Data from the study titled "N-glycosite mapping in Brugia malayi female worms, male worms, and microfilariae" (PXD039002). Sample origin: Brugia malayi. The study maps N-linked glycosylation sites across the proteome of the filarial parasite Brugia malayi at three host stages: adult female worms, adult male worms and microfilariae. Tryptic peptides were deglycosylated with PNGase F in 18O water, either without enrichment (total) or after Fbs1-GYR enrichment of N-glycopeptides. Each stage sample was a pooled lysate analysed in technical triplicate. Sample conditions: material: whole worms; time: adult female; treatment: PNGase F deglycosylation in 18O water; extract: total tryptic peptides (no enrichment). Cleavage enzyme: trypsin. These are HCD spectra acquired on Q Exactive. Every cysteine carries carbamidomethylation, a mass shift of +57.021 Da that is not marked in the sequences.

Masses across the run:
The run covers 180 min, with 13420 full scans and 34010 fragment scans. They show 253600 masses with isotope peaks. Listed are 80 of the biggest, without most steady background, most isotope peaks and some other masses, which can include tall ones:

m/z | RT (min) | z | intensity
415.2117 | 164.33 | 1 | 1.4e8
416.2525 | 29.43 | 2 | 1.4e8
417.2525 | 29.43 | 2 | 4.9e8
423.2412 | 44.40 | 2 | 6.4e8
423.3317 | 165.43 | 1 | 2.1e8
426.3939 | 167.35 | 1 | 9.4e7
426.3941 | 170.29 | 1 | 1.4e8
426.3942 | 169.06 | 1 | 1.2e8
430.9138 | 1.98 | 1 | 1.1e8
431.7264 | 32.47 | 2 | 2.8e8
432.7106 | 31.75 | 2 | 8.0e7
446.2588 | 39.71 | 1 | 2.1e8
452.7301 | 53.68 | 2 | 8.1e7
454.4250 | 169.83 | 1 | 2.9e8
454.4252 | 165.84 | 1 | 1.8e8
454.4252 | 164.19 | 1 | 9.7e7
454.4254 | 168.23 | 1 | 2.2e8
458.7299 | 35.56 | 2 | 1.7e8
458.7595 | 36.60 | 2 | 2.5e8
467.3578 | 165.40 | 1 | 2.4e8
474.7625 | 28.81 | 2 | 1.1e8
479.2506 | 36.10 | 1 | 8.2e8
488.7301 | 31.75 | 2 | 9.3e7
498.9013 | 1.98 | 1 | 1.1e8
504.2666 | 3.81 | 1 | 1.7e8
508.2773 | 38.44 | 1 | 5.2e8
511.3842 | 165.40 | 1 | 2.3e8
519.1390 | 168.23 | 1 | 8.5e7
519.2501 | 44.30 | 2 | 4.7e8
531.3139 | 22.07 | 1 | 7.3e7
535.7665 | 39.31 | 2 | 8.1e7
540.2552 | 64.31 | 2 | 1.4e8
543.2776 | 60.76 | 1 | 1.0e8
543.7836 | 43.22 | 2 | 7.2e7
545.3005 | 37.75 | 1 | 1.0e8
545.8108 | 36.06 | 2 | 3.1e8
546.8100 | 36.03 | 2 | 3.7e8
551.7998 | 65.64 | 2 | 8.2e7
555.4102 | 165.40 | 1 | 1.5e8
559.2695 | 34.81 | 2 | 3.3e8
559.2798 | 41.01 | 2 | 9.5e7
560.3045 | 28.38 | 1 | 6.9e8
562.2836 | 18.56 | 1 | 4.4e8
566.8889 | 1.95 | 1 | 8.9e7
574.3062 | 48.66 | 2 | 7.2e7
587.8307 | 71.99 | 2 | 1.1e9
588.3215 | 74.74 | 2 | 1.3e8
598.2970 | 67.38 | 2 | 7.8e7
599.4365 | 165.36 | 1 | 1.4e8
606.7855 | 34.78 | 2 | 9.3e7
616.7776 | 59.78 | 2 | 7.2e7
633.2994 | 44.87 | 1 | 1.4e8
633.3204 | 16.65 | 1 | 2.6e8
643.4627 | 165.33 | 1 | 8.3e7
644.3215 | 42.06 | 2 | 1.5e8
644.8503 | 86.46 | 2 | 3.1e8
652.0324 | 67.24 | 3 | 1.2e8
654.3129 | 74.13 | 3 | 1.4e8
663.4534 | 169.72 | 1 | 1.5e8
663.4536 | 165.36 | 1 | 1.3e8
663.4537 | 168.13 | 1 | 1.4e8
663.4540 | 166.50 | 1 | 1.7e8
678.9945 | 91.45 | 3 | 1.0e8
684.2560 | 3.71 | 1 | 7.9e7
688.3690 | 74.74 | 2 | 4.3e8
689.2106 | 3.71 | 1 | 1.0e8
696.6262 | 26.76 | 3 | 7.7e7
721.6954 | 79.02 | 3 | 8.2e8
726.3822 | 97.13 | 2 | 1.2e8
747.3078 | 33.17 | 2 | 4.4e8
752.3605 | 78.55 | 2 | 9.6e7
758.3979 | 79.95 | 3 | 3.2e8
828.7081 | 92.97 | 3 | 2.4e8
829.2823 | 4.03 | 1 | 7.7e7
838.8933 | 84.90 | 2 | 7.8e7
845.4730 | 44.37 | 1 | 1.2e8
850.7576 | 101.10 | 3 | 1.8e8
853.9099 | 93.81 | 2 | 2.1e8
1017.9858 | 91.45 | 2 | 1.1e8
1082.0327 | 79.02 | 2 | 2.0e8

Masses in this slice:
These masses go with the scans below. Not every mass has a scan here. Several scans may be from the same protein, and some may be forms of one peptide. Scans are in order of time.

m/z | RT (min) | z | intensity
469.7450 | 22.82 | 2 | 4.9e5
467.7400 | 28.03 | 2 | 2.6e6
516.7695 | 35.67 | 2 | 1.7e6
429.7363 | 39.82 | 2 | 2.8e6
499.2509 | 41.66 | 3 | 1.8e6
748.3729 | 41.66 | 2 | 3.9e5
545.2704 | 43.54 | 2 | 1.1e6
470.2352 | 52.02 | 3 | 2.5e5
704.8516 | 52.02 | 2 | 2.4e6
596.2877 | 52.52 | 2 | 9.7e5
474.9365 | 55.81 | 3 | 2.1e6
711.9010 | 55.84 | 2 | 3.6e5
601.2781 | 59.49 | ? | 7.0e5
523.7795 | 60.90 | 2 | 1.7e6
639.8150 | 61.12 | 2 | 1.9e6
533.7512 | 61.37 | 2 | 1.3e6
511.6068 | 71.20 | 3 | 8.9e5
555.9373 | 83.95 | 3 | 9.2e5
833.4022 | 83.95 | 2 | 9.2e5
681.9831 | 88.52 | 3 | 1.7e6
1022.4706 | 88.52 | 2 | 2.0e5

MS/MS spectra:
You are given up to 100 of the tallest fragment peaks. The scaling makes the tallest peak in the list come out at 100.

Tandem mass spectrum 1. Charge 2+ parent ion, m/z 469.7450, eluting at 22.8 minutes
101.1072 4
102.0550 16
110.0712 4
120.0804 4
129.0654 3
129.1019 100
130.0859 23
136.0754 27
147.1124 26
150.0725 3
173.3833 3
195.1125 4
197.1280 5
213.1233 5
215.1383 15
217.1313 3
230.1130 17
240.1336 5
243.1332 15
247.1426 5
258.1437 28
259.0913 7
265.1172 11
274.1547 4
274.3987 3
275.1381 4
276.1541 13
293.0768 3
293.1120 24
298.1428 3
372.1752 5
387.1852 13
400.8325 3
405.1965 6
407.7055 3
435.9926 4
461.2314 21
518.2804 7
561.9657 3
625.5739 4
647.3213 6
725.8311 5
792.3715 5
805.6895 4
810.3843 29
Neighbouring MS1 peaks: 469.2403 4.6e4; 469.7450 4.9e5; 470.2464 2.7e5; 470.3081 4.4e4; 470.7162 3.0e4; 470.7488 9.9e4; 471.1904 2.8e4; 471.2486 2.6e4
Match: KYELEEK (prob. 0.99)
Protein: TAR DNA-binding protein 43 N-terminal domain-containing protein (Bm9363, A0A4E9F1C6)
Fragment matches: 129.1019 is y1-H2O | 810.3843 is y6 | 258.1437 is y2-H2O | 136.0754 is imm. Y | 147.1124 is y1 | 293.1120 is internal YE | 130.0859 is y1-NH3 | 461.2314 is prec-NH3++ | 102.0550 is imm. E | 243.1332 is internal EL | 215.1383 is internal EL-CO | 387.1852 is y3-H2O | 276.1541 is y2 | 265.1172 is internal YE-CO | 518.2804 is y4 | 259.0913 is internal EE | 647.3213 is y5 | 405.1965 is y3 | 792.3715 is b6 | 372.1752 is internal ELE | 274.1547 is b2-H2O | 101.1072 is a1 | 275.1381 is b2-NH3

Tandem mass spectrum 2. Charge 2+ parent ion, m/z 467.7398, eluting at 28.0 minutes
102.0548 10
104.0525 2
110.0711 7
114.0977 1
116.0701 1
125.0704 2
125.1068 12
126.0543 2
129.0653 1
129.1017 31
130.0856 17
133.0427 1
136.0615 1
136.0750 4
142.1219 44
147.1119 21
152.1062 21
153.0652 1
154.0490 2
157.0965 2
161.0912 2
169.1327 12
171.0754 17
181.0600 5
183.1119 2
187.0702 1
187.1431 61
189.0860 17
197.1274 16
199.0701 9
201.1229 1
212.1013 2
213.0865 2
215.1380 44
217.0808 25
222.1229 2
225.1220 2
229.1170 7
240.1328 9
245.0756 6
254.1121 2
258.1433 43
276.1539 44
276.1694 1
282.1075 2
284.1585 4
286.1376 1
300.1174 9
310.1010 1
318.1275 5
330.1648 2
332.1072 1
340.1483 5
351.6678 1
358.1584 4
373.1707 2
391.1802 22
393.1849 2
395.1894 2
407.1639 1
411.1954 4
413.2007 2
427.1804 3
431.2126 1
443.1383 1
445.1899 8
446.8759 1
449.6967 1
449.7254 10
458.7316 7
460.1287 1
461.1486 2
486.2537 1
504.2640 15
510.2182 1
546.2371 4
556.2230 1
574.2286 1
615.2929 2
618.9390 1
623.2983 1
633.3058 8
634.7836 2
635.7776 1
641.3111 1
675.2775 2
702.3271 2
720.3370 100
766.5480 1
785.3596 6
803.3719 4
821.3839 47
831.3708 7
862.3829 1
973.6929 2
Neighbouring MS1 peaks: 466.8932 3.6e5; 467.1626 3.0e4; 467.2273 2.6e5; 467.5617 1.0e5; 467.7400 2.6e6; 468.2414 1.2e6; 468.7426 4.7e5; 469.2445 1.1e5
Match: LTSEIDEK (prob. 0.99)
Protein: TAR DNA-binding protein 43 N-terminal domain-containing protein (Bm9363, A0A4E9F1C6)
Fragment matches: 720.3370 is y6 | 187.1431 is a2 | 821.3839 is y7 | 276.1539 is y2 | 215.1380 is b2 | 258.1433 is y2-H2O | 129.1017 is y1-H2O | 217.0808 is internal SE | 391.1802 is y3 | 147.1119 is y1 | 130.0856 is y1-NH3 | 171.0754 is internal TS-H2O | 189.0860 is internal TS | 197.1274 is b2-H2O | 504.2640 is y4 | 102.0548 is imm. E | 300.1174 is internal TSE-H2O | 199.0701 is internal SE-H2O | 633.3058 is y5 | 445.1899 is internal SEID | 458.7316 is prec-H2O++ | 229.1170 is internal ID | 245.0756 is internal DE | 318.1275 is internal TSE | 340.1483 is internal EID-H2O | 358.1584 is internal EID | 284.1585 is b3-H2O | 803.3719 is y7-H2O | 411.1954 is y7++ | 161.0912 is internal TS-CO | 413.2007 is b4-H2O | 702.3271 is y6-H2O | 615.2929 is y5-H2O | 373.1707 is y3-H2O | 330.1648 is internal SEI | 431.2126 is b4 | 486.2537 is y4-H2O | 201.1229 is internal ID-CO | 641.3111 is b6-H2O | 351.6678 is y6-H2O++

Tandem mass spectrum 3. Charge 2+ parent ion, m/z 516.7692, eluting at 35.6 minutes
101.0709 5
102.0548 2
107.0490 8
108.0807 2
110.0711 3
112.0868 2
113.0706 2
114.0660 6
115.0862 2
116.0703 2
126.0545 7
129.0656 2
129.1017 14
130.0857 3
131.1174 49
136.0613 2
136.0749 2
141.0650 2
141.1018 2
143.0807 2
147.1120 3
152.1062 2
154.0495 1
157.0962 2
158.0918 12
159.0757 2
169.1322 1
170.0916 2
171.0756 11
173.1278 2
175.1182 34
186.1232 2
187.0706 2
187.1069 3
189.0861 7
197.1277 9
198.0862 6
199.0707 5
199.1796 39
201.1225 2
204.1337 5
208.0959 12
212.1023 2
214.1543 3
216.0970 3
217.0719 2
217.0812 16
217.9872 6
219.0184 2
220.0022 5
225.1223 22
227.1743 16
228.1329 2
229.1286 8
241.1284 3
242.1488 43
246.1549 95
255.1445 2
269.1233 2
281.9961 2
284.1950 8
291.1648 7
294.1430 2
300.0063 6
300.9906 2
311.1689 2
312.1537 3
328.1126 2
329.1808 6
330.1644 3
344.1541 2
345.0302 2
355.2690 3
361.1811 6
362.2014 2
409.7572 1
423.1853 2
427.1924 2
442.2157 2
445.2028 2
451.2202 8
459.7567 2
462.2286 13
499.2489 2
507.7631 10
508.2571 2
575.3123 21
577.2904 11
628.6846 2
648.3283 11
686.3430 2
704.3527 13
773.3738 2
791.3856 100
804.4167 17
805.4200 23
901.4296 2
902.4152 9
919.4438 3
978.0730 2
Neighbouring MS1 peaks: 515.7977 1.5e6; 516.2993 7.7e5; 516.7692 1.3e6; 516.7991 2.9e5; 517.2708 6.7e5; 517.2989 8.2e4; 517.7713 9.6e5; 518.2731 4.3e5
Match: LQSELTDAR (prob. 0.99)
Protein: TAR DNA-binding protein 43 N-terminal domain-containing protein (Bm9363, A0A4E9F1C6)
Fragment matches: 791.3856 is y7 | 246.1549 is y2 | 242.1488 is b2 | 175.1182 is y1 | 225.1223 is b2-NH3 | 575.3123 is y5 | 217.0812 is internal SE | 704.3527 is y6 | 462.2286 is y4 | 158.0918 is y1-NH3 | 507.7631 is prec-H2O++ | 902.4152 is y8-NH3 | 451.2202 is y8-H2O++ | 229.1286 is y2-NH3 | 189.0861 is internal SE-CO | 329.1808 is b3 | 361.1811 is y3 | 198.0862 is internal QS-H2O | 199.0707 is internal SE-H2O | 101.0709 is imm. Q | 216.0970 is internal QS | 330.1644 is internal SEL | 312.1537 is b3-NH3 | 919.4438 is y8 | 214.1543 is a2 | 102.0548 is imm. E | 508.2571 is prec-NH3++ | 344.1541 is y3-NH3 | 159.0757 is internal DA-CO | 112.0868 is imm. R-NH3 | 773.3738 is y7-H2O | 311.1689 is b3-H2O | 445.2028 is y4-NH3 | 686.3430 is y6-H2O | 901.4296 is y8-H2O | 187.0706 is internal DA

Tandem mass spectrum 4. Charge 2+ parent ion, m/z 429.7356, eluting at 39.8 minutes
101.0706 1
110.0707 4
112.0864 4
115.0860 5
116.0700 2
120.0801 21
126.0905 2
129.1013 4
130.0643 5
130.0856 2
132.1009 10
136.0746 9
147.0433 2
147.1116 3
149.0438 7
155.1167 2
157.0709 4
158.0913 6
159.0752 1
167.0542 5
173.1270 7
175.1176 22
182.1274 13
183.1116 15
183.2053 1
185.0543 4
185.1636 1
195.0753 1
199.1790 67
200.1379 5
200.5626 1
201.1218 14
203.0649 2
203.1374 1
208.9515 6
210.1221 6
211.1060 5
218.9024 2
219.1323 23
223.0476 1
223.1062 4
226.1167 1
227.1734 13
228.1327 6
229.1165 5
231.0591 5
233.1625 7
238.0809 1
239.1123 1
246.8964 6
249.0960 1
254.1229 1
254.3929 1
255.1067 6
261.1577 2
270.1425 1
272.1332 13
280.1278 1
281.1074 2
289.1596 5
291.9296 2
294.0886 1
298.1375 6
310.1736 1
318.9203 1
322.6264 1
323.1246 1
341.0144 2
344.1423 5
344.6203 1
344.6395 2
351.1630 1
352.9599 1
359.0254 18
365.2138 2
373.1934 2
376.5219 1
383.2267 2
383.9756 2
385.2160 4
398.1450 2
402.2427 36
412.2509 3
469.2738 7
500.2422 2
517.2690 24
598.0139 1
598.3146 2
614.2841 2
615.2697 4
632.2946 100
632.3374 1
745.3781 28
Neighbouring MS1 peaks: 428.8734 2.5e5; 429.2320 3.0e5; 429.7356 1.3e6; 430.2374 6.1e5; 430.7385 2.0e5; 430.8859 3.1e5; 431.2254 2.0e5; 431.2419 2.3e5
Match: IIDDLNR (prob. 0.95)
Protein: TAR DNA-binding protein 43 N-terminal domain-containing protein (Bm9363, A0A4E9F1C6)
Fragment matches: 632.2946 is y5 | 199.1790 is a2 | 402.2427 is y3 | 745.3781 is y6 | 517.2690 is y4 | 175.1176 is y1 | 201.1218 is internal ID-CO | 227.1734 is b2 | 272.1332 is y2-NH3 | 228.1327 is internal LN | 158.0913 is y1-NH3 | 200.1379 is internal LN-CO | 229.1165 is internal ID | 231.0591 is internal DD | 289.1596 is y2 | 344.1423 is internal IDD | 385.2160 is y3-NH3 | 615.2697 is y5-NH3 | 112.0864 is imm. R-NH3 | 203.0649 is internal DD-CO | 373.1934 is y6++ | 614.2841 is y5-H2O | 500.2422 is y4-NH3

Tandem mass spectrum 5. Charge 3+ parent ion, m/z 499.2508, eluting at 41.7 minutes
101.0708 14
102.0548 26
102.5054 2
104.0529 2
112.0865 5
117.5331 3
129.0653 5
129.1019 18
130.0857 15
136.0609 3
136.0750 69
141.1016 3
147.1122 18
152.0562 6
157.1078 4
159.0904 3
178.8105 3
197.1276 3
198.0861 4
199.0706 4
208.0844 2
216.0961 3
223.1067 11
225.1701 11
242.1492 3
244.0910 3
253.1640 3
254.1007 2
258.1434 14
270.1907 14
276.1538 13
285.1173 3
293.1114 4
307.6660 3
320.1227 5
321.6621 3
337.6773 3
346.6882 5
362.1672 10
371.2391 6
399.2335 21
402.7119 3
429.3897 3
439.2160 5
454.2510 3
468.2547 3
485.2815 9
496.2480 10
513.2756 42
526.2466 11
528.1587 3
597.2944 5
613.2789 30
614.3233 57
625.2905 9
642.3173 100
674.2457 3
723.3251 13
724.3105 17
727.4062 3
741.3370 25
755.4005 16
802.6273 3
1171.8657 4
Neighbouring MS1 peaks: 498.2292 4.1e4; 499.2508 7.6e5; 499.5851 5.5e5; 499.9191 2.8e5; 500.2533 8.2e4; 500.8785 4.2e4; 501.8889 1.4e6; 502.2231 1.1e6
Match: RLENELQSSYEK (prob. 0.99)
Protein: TAR DNA-binding protein 43 N-terminal domain-containing protein (Bm9363, A0A4E9F1C6)
Fragment matches: 642.3173 is b5 | 136.0750 is imm. Y | 614.3233 is a5 | 513.2756 is b4 | 613.2789 is y5 | 102.0548 is imm. E | 741.3370 is y6 | 399.2335 is b3 | 147.1122 is y1 | 129.1019 is y1-H2O | 724.3105 is y6-NH3 | 755.4005 is b6 | 130.0857 is y1-NH3 | 270.1907 is b2 | 101.0708 is imm. Q | 258.1434 is y2-H2O | 723.3251 is y6-H2O | 276.1538 is y2 | 526.2466 is y4 | 496.2480 is b4-NH3 | 362.1672 is y6-H2O++ | 485.2815 is a4 | 625.2905 is b5-NH3 | 371.2391 is a3 | 439.2160 is y3 | 112.0865 is imm. R-NH3 | 293.1114 is internal YE | 198.0861 is internal QS-H2O | 727.4062 is a6 | 244.0910 is internal EN | 216.0961 is internal QS | 242.1492 is internal LQ | 321.6621 is b5++ | 253.1640 is b2-NH3

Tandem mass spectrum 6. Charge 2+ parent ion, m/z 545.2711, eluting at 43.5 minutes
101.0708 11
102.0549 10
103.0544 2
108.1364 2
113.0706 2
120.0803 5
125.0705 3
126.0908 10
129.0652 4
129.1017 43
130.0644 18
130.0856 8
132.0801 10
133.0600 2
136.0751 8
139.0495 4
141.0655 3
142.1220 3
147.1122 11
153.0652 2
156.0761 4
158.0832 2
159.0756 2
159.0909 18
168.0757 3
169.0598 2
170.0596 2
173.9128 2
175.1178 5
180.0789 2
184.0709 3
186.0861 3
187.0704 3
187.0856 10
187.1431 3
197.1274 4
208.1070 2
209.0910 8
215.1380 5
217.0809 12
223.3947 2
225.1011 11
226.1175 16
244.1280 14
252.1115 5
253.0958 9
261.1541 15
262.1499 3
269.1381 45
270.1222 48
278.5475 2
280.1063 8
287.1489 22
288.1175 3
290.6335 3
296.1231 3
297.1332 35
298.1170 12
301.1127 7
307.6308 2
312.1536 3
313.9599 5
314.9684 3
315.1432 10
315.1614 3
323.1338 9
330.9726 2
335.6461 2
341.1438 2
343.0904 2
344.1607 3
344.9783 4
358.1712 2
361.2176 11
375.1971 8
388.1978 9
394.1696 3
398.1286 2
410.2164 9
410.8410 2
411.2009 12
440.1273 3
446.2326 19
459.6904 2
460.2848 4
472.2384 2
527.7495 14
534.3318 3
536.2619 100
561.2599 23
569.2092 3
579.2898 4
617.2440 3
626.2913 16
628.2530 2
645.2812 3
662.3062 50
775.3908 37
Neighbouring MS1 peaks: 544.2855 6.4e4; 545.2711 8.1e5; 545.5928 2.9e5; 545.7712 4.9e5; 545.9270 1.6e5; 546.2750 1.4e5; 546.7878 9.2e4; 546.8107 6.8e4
Match: QWLTDANNK (prob. 0.99)
Protein: TAR DNA-binding protein 43 N-terminal domain-containing protein (Bm9363, A0A4E9F1C6)
Fragment matches: 536.2619 is prec-H2O++ | 662.3062 is y6 | 129.1017 is y1-H2O | 775.3908 is y7 | 297.1332 is b2-H2O | 561.2599 is y5 | 287.1489 is a2 | 446.2326 is y4 | 159.0909 is imm. W | 626.2913 is b5-H2O | 261.1541 is y2 | 244.1280 is y2-NH3 | 298.1170 is b2-NH3 | 217.0809 is internal TD | 411.2009 is b3-NH3 | 101.0708 is a1 | 147.1122 is y1 | 315.1432 is b2 | 388.1978 is y7++ | 410.2164 is b3-H2O | 375.1971 is y3 | 130.0856 is y1-NH3 | 301.1127 is internal DAN | 215.1380 is internal LT | 197.1274 is internal LT-H2O | 288.1175 is internal TDA | 186.0861 is internal AN | 187.1431 is internal LT-CO | 645.2812 is y6-NH3 | 187.0704 is internal DA | 358.1712 is y3-NH3 | 159.0756 is internal DA-CO

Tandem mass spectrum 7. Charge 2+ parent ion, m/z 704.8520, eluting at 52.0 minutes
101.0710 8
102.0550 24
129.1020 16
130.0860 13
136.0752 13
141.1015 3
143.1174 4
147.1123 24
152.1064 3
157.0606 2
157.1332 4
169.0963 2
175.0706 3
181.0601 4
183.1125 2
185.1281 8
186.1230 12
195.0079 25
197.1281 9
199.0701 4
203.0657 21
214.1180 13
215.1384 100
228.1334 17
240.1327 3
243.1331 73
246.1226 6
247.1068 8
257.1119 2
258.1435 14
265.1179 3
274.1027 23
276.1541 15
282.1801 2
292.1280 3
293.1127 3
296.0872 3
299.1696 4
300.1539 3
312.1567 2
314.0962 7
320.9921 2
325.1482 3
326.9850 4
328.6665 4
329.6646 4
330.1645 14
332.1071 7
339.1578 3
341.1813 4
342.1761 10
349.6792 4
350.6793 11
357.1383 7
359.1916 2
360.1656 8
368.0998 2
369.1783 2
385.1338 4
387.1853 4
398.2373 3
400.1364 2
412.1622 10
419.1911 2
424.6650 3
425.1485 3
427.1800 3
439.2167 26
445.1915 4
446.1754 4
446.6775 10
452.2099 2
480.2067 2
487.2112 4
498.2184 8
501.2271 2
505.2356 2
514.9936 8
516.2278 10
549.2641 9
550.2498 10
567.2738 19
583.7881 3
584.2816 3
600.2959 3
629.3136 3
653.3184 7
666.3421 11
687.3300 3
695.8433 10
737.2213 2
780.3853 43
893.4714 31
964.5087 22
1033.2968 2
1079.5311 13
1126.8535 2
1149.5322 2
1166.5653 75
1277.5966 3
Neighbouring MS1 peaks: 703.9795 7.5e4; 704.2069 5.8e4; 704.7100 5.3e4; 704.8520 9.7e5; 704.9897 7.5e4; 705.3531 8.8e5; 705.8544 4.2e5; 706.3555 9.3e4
Match: LESDAINVQYEK (prob. 0.99)
Protein: TAR DNA-binding protein 43 N-terminal domain-containing protein (Bm9363, A0A4E9F1C6)
Fragment matches: 215.1384 is a2 | 1166.5653 is y10 | 243.1331 is b2 | 780.3853 is y6 | 893.4714 is y7 | 439.2167 is y3 | 147.1123 is y1 | 102.0550 is imm. E | 274.1027 is internal SDA | 964.5087 is y8 | 203.0657 is internal SD | 567.2738 is y4 | 228.1334 is internal IN | 129.1020 is y1-H2O | 276.1541 is y2 | 258.1435 is y2-H2O | 330.1645 is b3 | 130.0860 is y1-NH3 | 1079.5311 is y9 | 214.1180 is internal NV | 136.0752 is imm. Y | 186.1230 is internal NV-CO | 666.3421 is y5 | 550.2498 is y4-NH3 | 695.8433 is prec-H2O++ | 342.1761 is internal NVQ | 516.2278 is b5 | 549.2641 is y4-H2O | 185.1281 is internal AI | 101.0710 is imm. Q | 498.2184 is b5-H2O | 314.0962 is internal ESD-H2O | 332.1071 is internal ESD | 445.1915 is b4 | 157.1332 is internal AI-CO | 387.1853 is internal SDAI | 299.1696 is internal AIN | 427.1800 is b4-H2O | 265.1179 is internal YE-CO | 293.1127 is internal YE | 300.1539 is internal DAI | 583.7881 is y10++ | 398.2373 is internal AINV | 629.3136 is b6 | 292.1280 is internal QY | 1277.5966 is y11-H2O | 175.0706 is internal SD-CO | 505.2356 is internal NVQY | 312.1567 is b3-H2O | 1149.5322 is y10-NH3

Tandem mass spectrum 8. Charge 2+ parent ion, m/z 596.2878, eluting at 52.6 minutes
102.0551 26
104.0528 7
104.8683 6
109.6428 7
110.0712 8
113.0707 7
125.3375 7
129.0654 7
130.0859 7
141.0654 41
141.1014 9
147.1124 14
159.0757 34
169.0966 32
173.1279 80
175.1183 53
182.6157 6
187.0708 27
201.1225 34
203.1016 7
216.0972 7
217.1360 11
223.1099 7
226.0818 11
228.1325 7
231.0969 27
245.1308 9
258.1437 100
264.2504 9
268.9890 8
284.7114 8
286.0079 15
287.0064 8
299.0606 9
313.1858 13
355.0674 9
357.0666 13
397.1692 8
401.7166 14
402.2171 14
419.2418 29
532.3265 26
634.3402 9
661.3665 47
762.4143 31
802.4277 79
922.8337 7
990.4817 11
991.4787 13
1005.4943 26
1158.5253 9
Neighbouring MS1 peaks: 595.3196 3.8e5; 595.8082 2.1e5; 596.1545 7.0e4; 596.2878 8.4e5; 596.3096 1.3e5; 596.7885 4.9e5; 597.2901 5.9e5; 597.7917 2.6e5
Match: GENETELMIR (prob. 0.99)
Protein: TAR DNA-binding protein 43 N-terminal domain-containing protein (Bm9363, A0A4E9F1C6)
Fragment matches: 175.1183 is y1 | 661.3665 is y5 | 159.0757 is a2 | 762.4143 is y6 | 419.2418 is y3 | 187.0708 is b2 | 102.0551 is imm. E | 532.3265 is y4 | 1005.4943 is y8 | 402.2171 is y3-NH3 | 104.0528 is imm. M

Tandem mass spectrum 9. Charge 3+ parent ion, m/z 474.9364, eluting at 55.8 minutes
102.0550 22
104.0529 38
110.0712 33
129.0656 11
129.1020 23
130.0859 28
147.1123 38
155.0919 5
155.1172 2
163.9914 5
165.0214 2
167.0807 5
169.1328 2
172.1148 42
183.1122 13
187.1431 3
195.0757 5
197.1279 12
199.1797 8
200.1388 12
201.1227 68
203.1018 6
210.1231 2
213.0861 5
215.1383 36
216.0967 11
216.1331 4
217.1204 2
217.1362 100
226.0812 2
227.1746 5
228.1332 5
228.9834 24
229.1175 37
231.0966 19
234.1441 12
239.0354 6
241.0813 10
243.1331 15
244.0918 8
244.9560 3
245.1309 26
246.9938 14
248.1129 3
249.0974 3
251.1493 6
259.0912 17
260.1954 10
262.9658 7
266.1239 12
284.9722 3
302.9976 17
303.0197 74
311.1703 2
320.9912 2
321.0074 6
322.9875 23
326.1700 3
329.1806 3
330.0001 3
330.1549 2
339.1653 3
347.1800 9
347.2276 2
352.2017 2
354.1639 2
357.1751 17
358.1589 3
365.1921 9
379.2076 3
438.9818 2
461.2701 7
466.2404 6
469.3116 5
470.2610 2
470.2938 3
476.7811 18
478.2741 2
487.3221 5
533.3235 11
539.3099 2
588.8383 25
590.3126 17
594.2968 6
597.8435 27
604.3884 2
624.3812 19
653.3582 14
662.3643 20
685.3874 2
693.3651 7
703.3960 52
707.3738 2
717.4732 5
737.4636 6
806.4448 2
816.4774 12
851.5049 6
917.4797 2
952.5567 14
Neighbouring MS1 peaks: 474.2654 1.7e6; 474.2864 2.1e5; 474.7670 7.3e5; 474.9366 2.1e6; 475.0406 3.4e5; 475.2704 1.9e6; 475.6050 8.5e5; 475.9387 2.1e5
Match: VEEITNLHQVIK (prob. 0.99)
Protein: TAR DNA-binding protein 43 N-terminal domain-containing protein (Bm9363, A0A4E9F1C6)
Fragment matches: 201.1227 is a2 | 147.1123 is y1 | 229.1175 is b2 | 110.0712 is imm. H | 130.0859 is y1-NH3 | 597.8435 is y10++ | 588.8383 is y10-H2O++ | 129.1020 is y1-H2O | 102.0550 is imm. E | 662.3643 is y11++ | 624.3812 is y5 | 476.7811 is y8++ | 952.5567 is y8 | 653.3582 is y11-H2O++ | 533.3235 is y9++ | 260.1954 is y2 | 365.1921 is internal NLH | 851.5049 is y7 | 737.4636 is y6 | 466.2404 is internal TNLH | 469.3116 is y4-H2O | 487.3221 is y4 | 379.2076 is internal LHQ | 329.1806 is internal ITN | 470.2938 is y4-NH3 | 358.1589 is b3 | 311.1703 is internal ITN-H2O | 478.2741 is internal LHQV

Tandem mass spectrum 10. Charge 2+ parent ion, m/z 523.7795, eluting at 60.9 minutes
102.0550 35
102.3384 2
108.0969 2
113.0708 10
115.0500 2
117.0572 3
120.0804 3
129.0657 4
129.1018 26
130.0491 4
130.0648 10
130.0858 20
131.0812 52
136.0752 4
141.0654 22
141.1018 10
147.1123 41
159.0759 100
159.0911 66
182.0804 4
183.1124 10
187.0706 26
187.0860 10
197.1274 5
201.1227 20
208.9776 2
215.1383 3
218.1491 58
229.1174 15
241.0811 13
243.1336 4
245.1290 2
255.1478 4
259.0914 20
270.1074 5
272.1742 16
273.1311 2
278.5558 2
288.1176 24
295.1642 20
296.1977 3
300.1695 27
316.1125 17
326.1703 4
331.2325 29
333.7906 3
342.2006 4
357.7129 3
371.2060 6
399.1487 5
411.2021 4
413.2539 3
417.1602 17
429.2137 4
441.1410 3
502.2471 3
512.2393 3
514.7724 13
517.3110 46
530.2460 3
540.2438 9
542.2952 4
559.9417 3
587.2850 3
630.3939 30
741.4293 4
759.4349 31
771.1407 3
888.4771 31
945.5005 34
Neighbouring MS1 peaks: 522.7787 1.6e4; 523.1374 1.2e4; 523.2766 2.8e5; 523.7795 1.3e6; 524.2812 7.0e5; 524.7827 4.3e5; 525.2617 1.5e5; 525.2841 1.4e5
Match: TGEEIWLAK (prob. 0.99)
Protein: TAR DNA-binding protein 43 N-terminal domain-containing protein (Bm9363, A0A4E9F1C6)
Fragment matches: 159.0759 is b2 | 159.0911 is imm. W | 218.1491 is y2 | 131.0812 is a2 | 517.3110 is y4 | 147.1123 is y1 | 102.0550 is imm. E | 945.5005 is y8 | 888.4771 is y7 | 759.4349 is y6 | 630.3939 is y5 | 331.2325 is y3 | 300.1695 is internal IW | 187.0706 is internal GE | 129.1018 is y1-H2O | 288.1176 is b3 | 141.0654 is b2-H2O | 259.0914 is internal EE | 130.0858 is y1-NH3 | 201.1227 is y2-NH3 | 417.1602 is b4 | 316.1125 is internal GEE | 272.1742 is internal IW-CO | 241.0811 is internal EE-H2O | 514.7724 is prec-H2O++ | 371.2060 is internal WLA | 270.1074 is b3-H2O | 399.1487 is b4-H2O | 542.2952 is internal EIWL | 243.1336 is internal EI | 741.4293 is y6-H2O | 411.2021 is internal EIW-H2O | 429.2137 is internal EIW | 530.2460 is b5 | 413.2539 is internal IWL | 215.1383 is internal EI-CO | 502.2471 is a5

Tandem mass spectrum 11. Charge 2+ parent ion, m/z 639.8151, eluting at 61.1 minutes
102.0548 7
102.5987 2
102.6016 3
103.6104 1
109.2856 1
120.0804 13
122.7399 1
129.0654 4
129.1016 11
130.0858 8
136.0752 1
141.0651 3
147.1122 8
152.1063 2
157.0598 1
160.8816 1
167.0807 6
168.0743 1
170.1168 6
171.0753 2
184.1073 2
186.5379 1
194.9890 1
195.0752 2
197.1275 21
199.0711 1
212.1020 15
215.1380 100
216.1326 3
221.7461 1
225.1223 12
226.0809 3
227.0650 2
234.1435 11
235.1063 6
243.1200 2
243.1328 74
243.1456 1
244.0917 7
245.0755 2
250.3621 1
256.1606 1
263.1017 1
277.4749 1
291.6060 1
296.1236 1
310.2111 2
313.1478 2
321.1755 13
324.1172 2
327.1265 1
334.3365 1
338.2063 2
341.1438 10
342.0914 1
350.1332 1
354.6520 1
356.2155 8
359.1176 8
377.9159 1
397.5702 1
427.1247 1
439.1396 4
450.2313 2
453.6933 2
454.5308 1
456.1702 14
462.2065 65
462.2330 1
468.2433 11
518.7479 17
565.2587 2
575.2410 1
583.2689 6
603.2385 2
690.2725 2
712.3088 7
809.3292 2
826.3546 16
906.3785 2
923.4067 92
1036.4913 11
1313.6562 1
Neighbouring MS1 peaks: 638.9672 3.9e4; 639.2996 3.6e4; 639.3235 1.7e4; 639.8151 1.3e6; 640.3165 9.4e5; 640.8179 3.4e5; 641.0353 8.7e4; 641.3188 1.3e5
Match: ELLPNEDFSSK (prob. 0.99)
Protein: TAR DNA-binding protein 43 N-terminal domain-containing protein (Bm9363, A0A4E9F1C6)
Fragment matches: 215.1380 is a2 | 923.4067 is y8 | 243.1328 is b2 | 462.2065 is y8++ | 518.7479 is y9++ | 826.3546 is y7 | 212.1020 is internal PN | 456.1702 is internal PNED | 321.1755 is y3 | 120.0804 is imm. F | 225.1223 is b2-H2O | 1036.4913 is y9 | 234.1435 is y2 | 129.1016 is y1-H2O | 468.2433 is y4 | 341.1438 is internal PNE | 147.1122 is y1 | 359.1176 is internal NED | 130.0858 is y1-NH3 | 356.2155 is b3 | 712.3088 is y6 | 102.0548 is a1 | 244.0917 is internal NE | 583.2689 is y5 | 235.1063 is internal FS | 216.1326 is y2-H2O | 226.0809 is internal NE-H2O | 227.0650 is internal ED-H2O | 338.2063 is b3-H2O | 184.1073 is internal PN-CO | 453.6933 is y8-NH3++ | 450.2313 is y4-H2O | 809.3292 is y7-NH3 | 603.2385 is internal PNEDF | 690.2725 is internal PNEDFS | 565.2587 is y5-H2O | 906.3785 is y8-NH3 | 245.0755 is internal ED | 263.1017 is internal DF | 350.1332 is internal DFS

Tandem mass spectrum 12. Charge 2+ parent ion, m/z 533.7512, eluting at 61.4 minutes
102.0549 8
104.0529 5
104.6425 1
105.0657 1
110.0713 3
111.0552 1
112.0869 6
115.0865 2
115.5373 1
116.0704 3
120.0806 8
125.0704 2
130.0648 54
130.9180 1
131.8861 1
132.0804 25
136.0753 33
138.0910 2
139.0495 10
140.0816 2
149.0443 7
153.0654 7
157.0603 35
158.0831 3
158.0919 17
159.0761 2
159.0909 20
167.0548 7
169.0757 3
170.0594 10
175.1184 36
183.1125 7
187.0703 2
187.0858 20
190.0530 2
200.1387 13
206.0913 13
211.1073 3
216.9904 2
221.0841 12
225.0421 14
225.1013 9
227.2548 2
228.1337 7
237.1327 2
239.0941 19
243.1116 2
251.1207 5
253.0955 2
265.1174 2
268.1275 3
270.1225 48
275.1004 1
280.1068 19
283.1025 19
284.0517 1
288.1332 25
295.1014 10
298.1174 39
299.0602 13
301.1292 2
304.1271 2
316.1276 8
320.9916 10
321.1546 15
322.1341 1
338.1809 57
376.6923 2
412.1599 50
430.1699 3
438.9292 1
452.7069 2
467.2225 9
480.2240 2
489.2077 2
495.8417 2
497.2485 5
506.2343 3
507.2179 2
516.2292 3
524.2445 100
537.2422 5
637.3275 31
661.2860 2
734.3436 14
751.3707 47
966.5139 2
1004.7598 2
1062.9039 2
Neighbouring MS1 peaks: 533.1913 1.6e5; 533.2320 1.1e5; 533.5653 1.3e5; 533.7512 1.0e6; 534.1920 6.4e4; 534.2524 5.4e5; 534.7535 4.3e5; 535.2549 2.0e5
Match: EWNLGEYR (prob. 0.99)
Protein: TAR DNA-binding protein 43 N-terminal domain-containing protein (Bm9363, A0A4E9F1C6)
Fragment matches: 524.2445 is y4 | 338.1809 is y2 | 412.1599 is b3-H2O | 751.3707 is y6 | 298.1174 is b2-H2O | 175.1184 is y1 | 136.0753 is imm. Y | 637.3275 is y5 | 288.1332 is a2 | 159.0909 is imm. W | 158.0919 is y1-NH3 | 321.1546 is y2-NH3 | 734.3436 is y6-NH3 | 200.1387 is internal NL-CO | 467.2225 is y3 | 102.0549 is a1 | 316.1276 is b2 | 228.1337 is internal NL | 112.0869 is imm. R-NH3 | 430.1699 is b3 | 506.2343 is y4-H2O | 507.2179 is y4-NH3 | 187.0703 is internal GE | 301.1292 is internal WN | 159.0761 is internal GE-CO

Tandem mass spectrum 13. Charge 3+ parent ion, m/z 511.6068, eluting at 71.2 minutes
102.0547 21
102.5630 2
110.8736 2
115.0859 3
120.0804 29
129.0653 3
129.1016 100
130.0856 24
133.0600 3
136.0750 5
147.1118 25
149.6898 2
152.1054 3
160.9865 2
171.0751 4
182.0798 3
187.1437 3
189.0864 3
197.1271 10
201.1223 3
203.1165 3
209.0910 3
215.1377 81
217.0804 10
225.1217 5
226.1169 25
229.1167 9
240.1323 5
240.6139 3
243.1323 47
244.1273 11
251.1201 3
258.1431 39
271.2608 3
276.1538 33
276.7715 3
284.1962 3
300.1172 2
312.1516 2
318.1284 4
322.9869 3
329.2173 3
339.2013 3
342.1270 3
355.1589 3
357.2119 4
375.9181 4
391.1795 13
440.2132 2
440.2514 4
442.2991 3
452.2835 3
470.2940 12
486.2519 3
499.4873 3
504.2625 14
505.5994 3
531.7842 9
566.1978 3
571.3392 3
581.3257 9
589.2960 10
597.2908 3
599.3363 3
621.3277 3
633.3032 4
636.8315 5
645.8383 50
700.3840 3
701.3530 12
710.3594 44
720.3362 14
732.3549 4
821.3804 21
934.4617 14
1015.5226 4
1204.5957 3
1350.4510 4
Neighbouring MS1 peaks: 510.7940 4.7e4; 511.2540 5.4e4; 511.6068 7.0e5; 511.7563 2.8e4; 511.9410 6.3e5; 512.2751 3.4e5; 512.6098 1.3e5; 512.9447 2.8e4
Compared with scan 2, the neutral mass is about 598.33 Da heavier. The peaks in common include scan 2's y1, y2, y3, y4, y5, y6 and y7. Moved by the same mass, divided by the ion's charge: that scan's y7++ to 710.3594 (y12++ here).
Match: IELDKLTSEIDEK (prob. 0.99)
Protein: TAR DNA-binding protein 43 N-terminal domain-containing protein (Bm9363, A0A4E9F1C6)
Fragment matches: 129.1016 is y1-H2O | 215.1377 is a2 | 645.8383 is y11++ | 243.1323 is b2 | 710.3594 is y12++ | 258.1431 is y2-H2O | 276.1538 is y2 | 147.1118 is y1 | 130.0856 is y1-NH3 | 102.0547 is imm. E | 821.3804 is y7 | 720.3362 is y6 | 934.4617 is y8 | 504.2625 is y4 | 391.1795 is y3 | 701.3530 is y12-H2O++ | 470.2940 is internal LDKL | 244.1273 is internal DK | 589.2960 is y10++ | 217.0804 is internal SE | 581.3257 is b5-H2O | 531.7842 is y9++ | 229.1167 is internal LD | 636.8315 is y11-H2O++ | 225.1217 is b2-H2O | 357.2119 is internal LDK | 318.1284 is internal TSE | 633.3032 is y5 | 171.0751 is internal TS-H2O | 201.1223 is internal LD-CO | 599.3363 is b5 | 571.3392 is a5 | 486.2519 is y4-H2O | 189.0864 is internal TS | 505.5994 is prec-H2O+++ | 300.1172 is internal TSE-H2O

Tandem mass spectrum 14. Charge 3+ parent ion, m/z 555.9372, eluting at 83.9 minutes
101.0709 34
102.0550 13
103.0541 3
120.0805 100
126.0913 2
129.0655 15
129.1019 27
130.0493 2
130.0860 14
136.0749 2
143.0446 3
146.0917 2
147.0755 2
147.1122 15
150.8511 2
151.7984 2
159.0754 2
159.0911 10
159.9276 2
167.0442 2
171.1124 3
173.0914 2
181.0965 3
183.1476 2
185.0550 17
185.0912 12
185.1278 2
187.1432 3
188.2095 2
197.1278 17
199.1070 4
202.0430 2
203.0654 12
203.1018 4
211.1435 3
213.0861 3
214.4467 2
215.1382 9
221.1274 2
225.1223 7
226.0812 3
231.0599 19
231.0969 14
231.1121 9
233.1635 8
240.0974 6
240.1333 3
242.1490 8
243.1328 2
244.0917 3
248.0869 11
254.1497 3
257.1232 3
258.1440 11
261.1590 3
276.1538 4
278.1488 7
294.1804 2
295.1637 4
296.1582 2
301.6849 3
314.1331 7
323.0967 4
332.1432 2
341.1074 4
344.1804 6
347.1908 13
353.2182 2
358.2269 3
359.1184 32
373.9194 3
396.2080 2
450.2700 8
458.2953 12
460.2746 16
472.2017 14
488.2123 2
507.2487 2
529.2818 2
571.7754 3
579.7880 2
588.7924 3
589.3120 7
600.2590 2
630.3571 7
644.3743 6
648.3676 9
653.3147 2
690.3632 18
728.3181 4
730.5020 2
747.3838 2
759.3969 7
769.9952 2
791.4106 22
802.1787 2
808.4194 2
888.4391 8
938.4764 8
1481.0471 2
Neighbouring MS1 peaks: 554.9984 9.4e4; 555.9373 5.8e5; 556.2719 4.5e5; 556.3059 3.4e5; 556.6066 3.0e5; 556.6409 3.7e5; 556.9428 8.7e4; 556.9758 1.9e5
Match: DDQLQQFTTEIAEK (prob. 0.99)
Protein: TAR DNA-binding protein 43 N-terminal domain-containing protein (Bm9363, A0A4E9F1C6)
Fragment matches: 120.0805 is imm. F | 101.0709 is imm. Q | 359.1184 is b3 | 129.1019 is y1-H2O | 791.4106 is y7 | 231.0599 is b2 | 690.3632 is y6 | 460.2746 is y4 | 147.1122 is y1 | 130.0860 is y1-NH3 | 472.2017 is b4 | 231.0969 is internal TE | 347.1908 is y3 | 102.0550 is imm. E | 203.0654 is a2 | 185.0912 is internal TT-H2O | 258.1440 is y2-H2O | 215.1382 is internal EI-CO | 938.4764 is y8 | 242.1490 is internal QL | 314.1331 is internal TTE-H2O | 225.1223 is internal EI-H2O | 589.3120 is y5 | 344.1804 is internal TEI | 341.1074 is b3-H2O | 276.1538 is y2 | 728.3181 is b6 | 203.1018 is internal TT | 295.1637 is y5++ | 257.1232 is internal QQ | 213.0861 is internal TE-H2O | 244.0917 is internal DQ | 588.7924 is y10-H2O++ | 600.2590 is b5 | 332.1432 is internal TTE | 396.2080 is y7++ | 243.1328 is internal EI | 185.1278 is internal IA

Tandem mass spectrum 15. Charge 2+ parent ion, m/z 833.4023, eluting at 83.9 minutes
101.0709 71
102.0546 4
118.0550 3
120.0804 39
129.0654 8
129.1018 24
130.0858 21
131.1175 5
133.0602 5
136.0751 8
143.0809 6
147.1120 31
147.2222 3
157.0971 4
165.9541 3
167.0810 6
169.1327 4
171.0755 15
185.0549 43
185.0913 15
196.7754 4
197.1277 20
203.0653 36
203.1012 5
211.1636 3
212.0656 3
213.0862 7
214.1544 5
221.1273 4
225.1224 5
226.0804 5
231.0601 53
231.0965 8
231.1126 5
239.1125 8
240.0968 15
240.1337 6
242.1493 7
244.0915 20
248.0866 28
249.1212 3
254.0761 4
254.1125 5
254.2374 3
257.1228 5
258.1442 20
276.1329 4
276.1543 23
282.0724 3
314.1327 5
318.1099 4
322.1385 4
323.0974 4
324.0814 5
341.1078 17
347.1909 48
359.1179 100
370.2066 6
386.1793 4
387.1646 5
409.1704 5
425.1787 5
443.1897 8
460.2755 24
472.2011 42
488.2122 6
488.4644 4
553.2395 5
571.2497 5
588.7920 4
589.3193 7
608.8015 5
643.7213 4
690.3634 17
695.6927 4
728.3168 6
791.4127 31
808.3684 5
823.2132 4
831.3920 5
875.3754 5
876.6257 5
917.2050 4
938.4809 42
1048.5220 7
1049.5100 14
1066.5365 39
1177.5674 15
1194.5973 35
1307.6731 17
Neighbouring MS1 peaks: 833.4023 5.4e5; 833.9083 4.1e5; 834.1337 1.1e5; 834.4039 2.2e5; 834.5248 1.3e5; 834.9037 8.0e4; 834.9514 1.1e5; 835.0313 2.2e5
Same neutral mass as scan 14, at another charge and at about the same time. Recurring here: scan 14's y1, y2, y3, y4, y5, y6, y7 and y8.
Match: DDQLQQFTTEIAEK (prob. 0.99)
Protein: TAR DNA-binding protein 43 N-terminal domain-containing protein (Bm9363, A0A4E9F1C6)
Fragment matches: 359.1179 is b3 | 101.0709 is imm. Q | 231.0601 is b2 | 347.1909 is y3 | 938.4809 is y8 | 472.2011 is b4 | 1066.5365 is y9 | 120.0804 is imm. F | 203.0653 is a2 | 1194.5973 is y10 | 791.4127 is y7 | 147.1120 is y1 | 460.2755 is y4 | 129.1018 is y1-H2O | 276.1543 is y2 | 130.0858 is y1-NH3 | 258.1442 is y2-H2O | 244.0915 is internal DQ | 341.1078 is b3-H2O | 690.3634 is y6 | 1307.6731 is y11 | 185.0913 is internal TT-H2O | 1177.5674 is y10-NH3 | 1049.5100 is y9-NH3 | 231.0965 is internal TE | 213.0862 is internal TE-H2O | 589.3193 is y5 | 242.1493 is internal QL | 1048.5220 is y9-H2O | 370.2066 is internal QLQ | 728.3168 is b6 | 231.1126 is internal FT-H2O | 214.1544 is internal QL-CO | 257.1228 is internal QQ | 203.1012 is internal TT | 102.0546 is imm. E | 276.1329 is internal QF | 588.7920 is y10-H2O++ | 221.1273 is internal FT-CO | 249.1212 is internal FT

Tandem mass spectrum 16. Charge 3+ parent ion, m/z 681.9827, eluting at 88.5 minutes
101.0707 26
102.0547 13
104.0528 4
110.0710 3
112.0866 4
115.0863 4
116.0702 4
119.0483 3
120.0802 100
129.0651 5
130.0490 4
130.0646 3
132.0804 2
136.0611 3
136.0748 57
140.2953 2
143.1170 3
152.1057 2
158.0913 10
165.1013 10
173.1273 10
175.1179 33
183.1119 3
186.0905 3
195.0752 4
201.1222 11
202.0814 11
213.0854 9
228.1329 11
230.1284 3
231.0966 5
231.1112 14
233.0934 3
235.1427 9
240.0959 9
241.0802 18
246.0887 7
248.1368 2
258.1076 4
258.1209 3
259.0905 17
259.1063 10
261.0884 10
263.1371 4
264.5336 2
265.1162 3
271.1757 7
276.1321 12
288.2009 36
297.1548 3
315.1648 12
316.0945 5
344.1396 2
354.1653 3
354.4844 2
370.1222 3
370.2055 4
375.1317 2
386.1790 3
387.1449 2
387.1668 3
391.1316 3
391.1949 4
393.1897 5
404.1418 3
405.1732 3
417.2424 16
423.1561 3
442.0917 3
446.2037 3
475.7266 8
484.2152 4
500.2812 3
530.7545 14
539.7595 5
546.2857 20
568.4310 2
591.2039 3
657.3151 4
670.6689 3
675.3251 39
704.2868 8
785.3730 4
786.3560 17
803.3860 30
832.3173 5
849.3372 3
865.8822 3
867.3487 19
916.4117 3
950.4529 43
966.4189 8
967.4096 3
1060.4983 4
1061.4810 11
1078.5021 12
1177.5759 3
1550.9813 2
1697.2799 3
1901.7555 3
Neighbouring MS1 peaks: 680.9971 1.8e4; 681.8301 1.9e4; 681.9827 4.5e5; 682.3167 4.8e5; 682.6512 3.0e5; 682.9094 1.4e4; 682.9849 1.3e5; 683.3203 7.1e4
Match: LSNMEEYVQFQEEELR (prob. 0.99)
Protein: TAR DNA-binding protein 43 N-terminal domain-containing protein (Bm9363, A0A4E9F1C6)
Fragment matches: 120.0802 is imm. F | 136.0748 is imm. Y | 950.4529 is y7 | 675.3251 is y5 | 288.2009 is y2 | 175.1179 is y1 | 803.3860 is y6 | 101.0707 is imm. Q | 546.2857 is y4 | 867.3487 is b7 | 241.0802 is internal EE-H2O | 259.0905 is internal EE | 786.3560 is y6-NH3 | 417.2424 is y3 | 530.7545 is y8-H2O++ | 102.0547 is imm. E | 1078.5021 is y8 | 315.1648 is b3 | 276.1321 is internal QF | 228.1329 is internal VQ | 1061.4810 is y8-NH3 | 202.0814 is internal SN | 201.1222 is b2 | 261.0884 is internal ME | 173.1273 is a2 | 158.0913 is y1-NH3 | 235.1427 is internal YV-CO | 240.0959 is internal QE-H2O | 966.4189 is b8 | 704.2868 is b6 | 475.7266 is y7++ | 271.1757 is y2-NH3 | 246.0887 is internal NM | 393.1897 is y6-H2O++ | 231.0966 is internal EE-CO | 539.7595 is y8++ | 657.3151 is y5-H2O | 258.1076 is internal QE | 391.1949 is internal YVQ | 263.1371 is internal YV | 104.0528 is imm. M | 785.3730 is y6-H2O | 112.0866 is imm. R-NH3 | 1060.4983 is y8-H2O | 233.0934 is internal ME-CO | 849.3372 is b7-H2O | 387.1668 is internal FQE-H2O | 183.1119 is b2-H2O | 1177.5759 is y9 | 297.1548 is b3-H2O | 446.2037 is b4 | 405.1732 is internal FQE | 375.1317 is internal NME | 248.1368 is internal QF-CO

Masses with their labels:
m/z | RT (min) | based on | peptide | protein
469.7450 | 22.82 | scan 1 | KYELEEK | TAR DNA-binding protein 43 N-terminal domain-containing protein (A0A4E9F1C6)
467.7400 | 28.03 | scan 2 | LTSEIDEK | TAR DNA-binding protein 43 N-terminal domain-containing protein (A0A4E9F1C6)
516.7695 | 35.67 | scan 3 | LQSELTDAR | TAR DNA-binding protein 43 N-terminal domain-containing protein (A0A4E9F1C6)
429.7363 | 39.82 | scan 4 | IIDDLNR | TAR DNA-binding protein 43 N-terminal domain-containing protein (A0A4E9F1C6)
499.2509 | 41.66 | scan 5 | RLENELQSSYEK | TAR DNA-binding protein 43 N-terminal domain-containing protein (A0A4E9F1C6)
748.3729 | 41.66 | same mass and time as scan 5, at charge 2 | RLENELQSSYEK | TAR DNA-binding protein 43 N-terminal domain-containing protein (A0A4E9F1C6)
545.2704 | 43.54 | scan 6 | QWLTDANNK | TAR DNA-binding protein 43 N-terminal domain-containing protein (A0A4E9F1C6)
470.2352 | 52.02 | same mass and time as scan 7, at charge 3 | LESDAINVQYEK | TAR DNA-binding protein 43 N-terminal domain-containing protein (A0A4E9F1C6)
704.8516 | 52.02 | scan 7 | LESDAINVQYEK | TAR DNA-binding protein 43 N-terminal domain-containing protein (A0A4E9F1C6)
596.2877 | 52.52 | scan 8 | GENETELMIR | TAR DNA-binding protein 43 N-terminal domain-containing protein (A0A4E9F1C6)
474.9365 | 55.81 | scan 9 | VEEITNLHQVIK | TAR DNA-binding protein 43 N-terminal domain-containing protein (A0A4E9F1C6)
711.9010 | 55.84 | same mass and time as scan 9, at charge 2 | VEEITNLHQVIK | TAR DNA-binding protein 43 N-terminal domain-containing protein (A0A4E9F1C6)
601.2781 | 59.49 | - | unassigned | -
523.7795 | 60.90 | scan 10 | TGEEIWLAK | TAR DNA-binding protein 43 N-terminal domain-containing protein (A0A4E9F1C6)
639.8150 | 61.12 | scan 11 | ELLPNEDFSSK | TAR DNA-binding protein 43 N-terminal domain-containing protein (A0A4E9F1C6)
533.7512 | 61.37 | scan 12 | EWNLGEYR | TAR DNA-binding protein 43 N-terminal domain-containing protein (A0A4E9F1C6)
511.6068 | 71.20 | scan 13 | IELDKLTSEIDEK | TAR DNA-binding protein 43 N-terminal domain-containing protein (A0A4E9F1C6)
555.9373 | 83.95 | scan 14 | DDQLQQFTTEIAEK | TAR DNA-binding protein 43 N-terminal domain-containing protein (A0A4E9F1C6)
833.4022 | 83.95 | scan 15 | DDQLQQFTTEIAEK | TAR DNA-binding protein 43 N-terminal domain-containing protein (A0A4E9F1C6)
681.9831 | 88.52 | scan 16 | LSNMEEYVQFQEEELR | TAR DNA-binding protein 43 N-terminal domain-containing protein (A0A4E9F1C6)
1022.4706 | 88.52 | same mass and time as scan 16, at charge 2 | LSNMEEYVQFQEEELR | TAR DNA-binding protein 43 N-terminal domain-containing protein (A0A4E9F1C6)

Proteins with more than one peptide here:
- Scans 1, 2, 3, 4, 5, 6, 7, 8, 9, 10, 11, 12, 13, 14, 15 and 16: 15 peptides of TAR DNA-binding protein 43 N-terminal domain-containing protein (Bm9363, A0A4E9F1C6). These scans cover residues 1718-1727, 1732-1757, 1769-1775, 1781-1797, 1817-1829, 1843-1865, 1873-1888, 1941-1947, 1950-1961, 1972-1980 and 2007-2015 of its 2219 residues.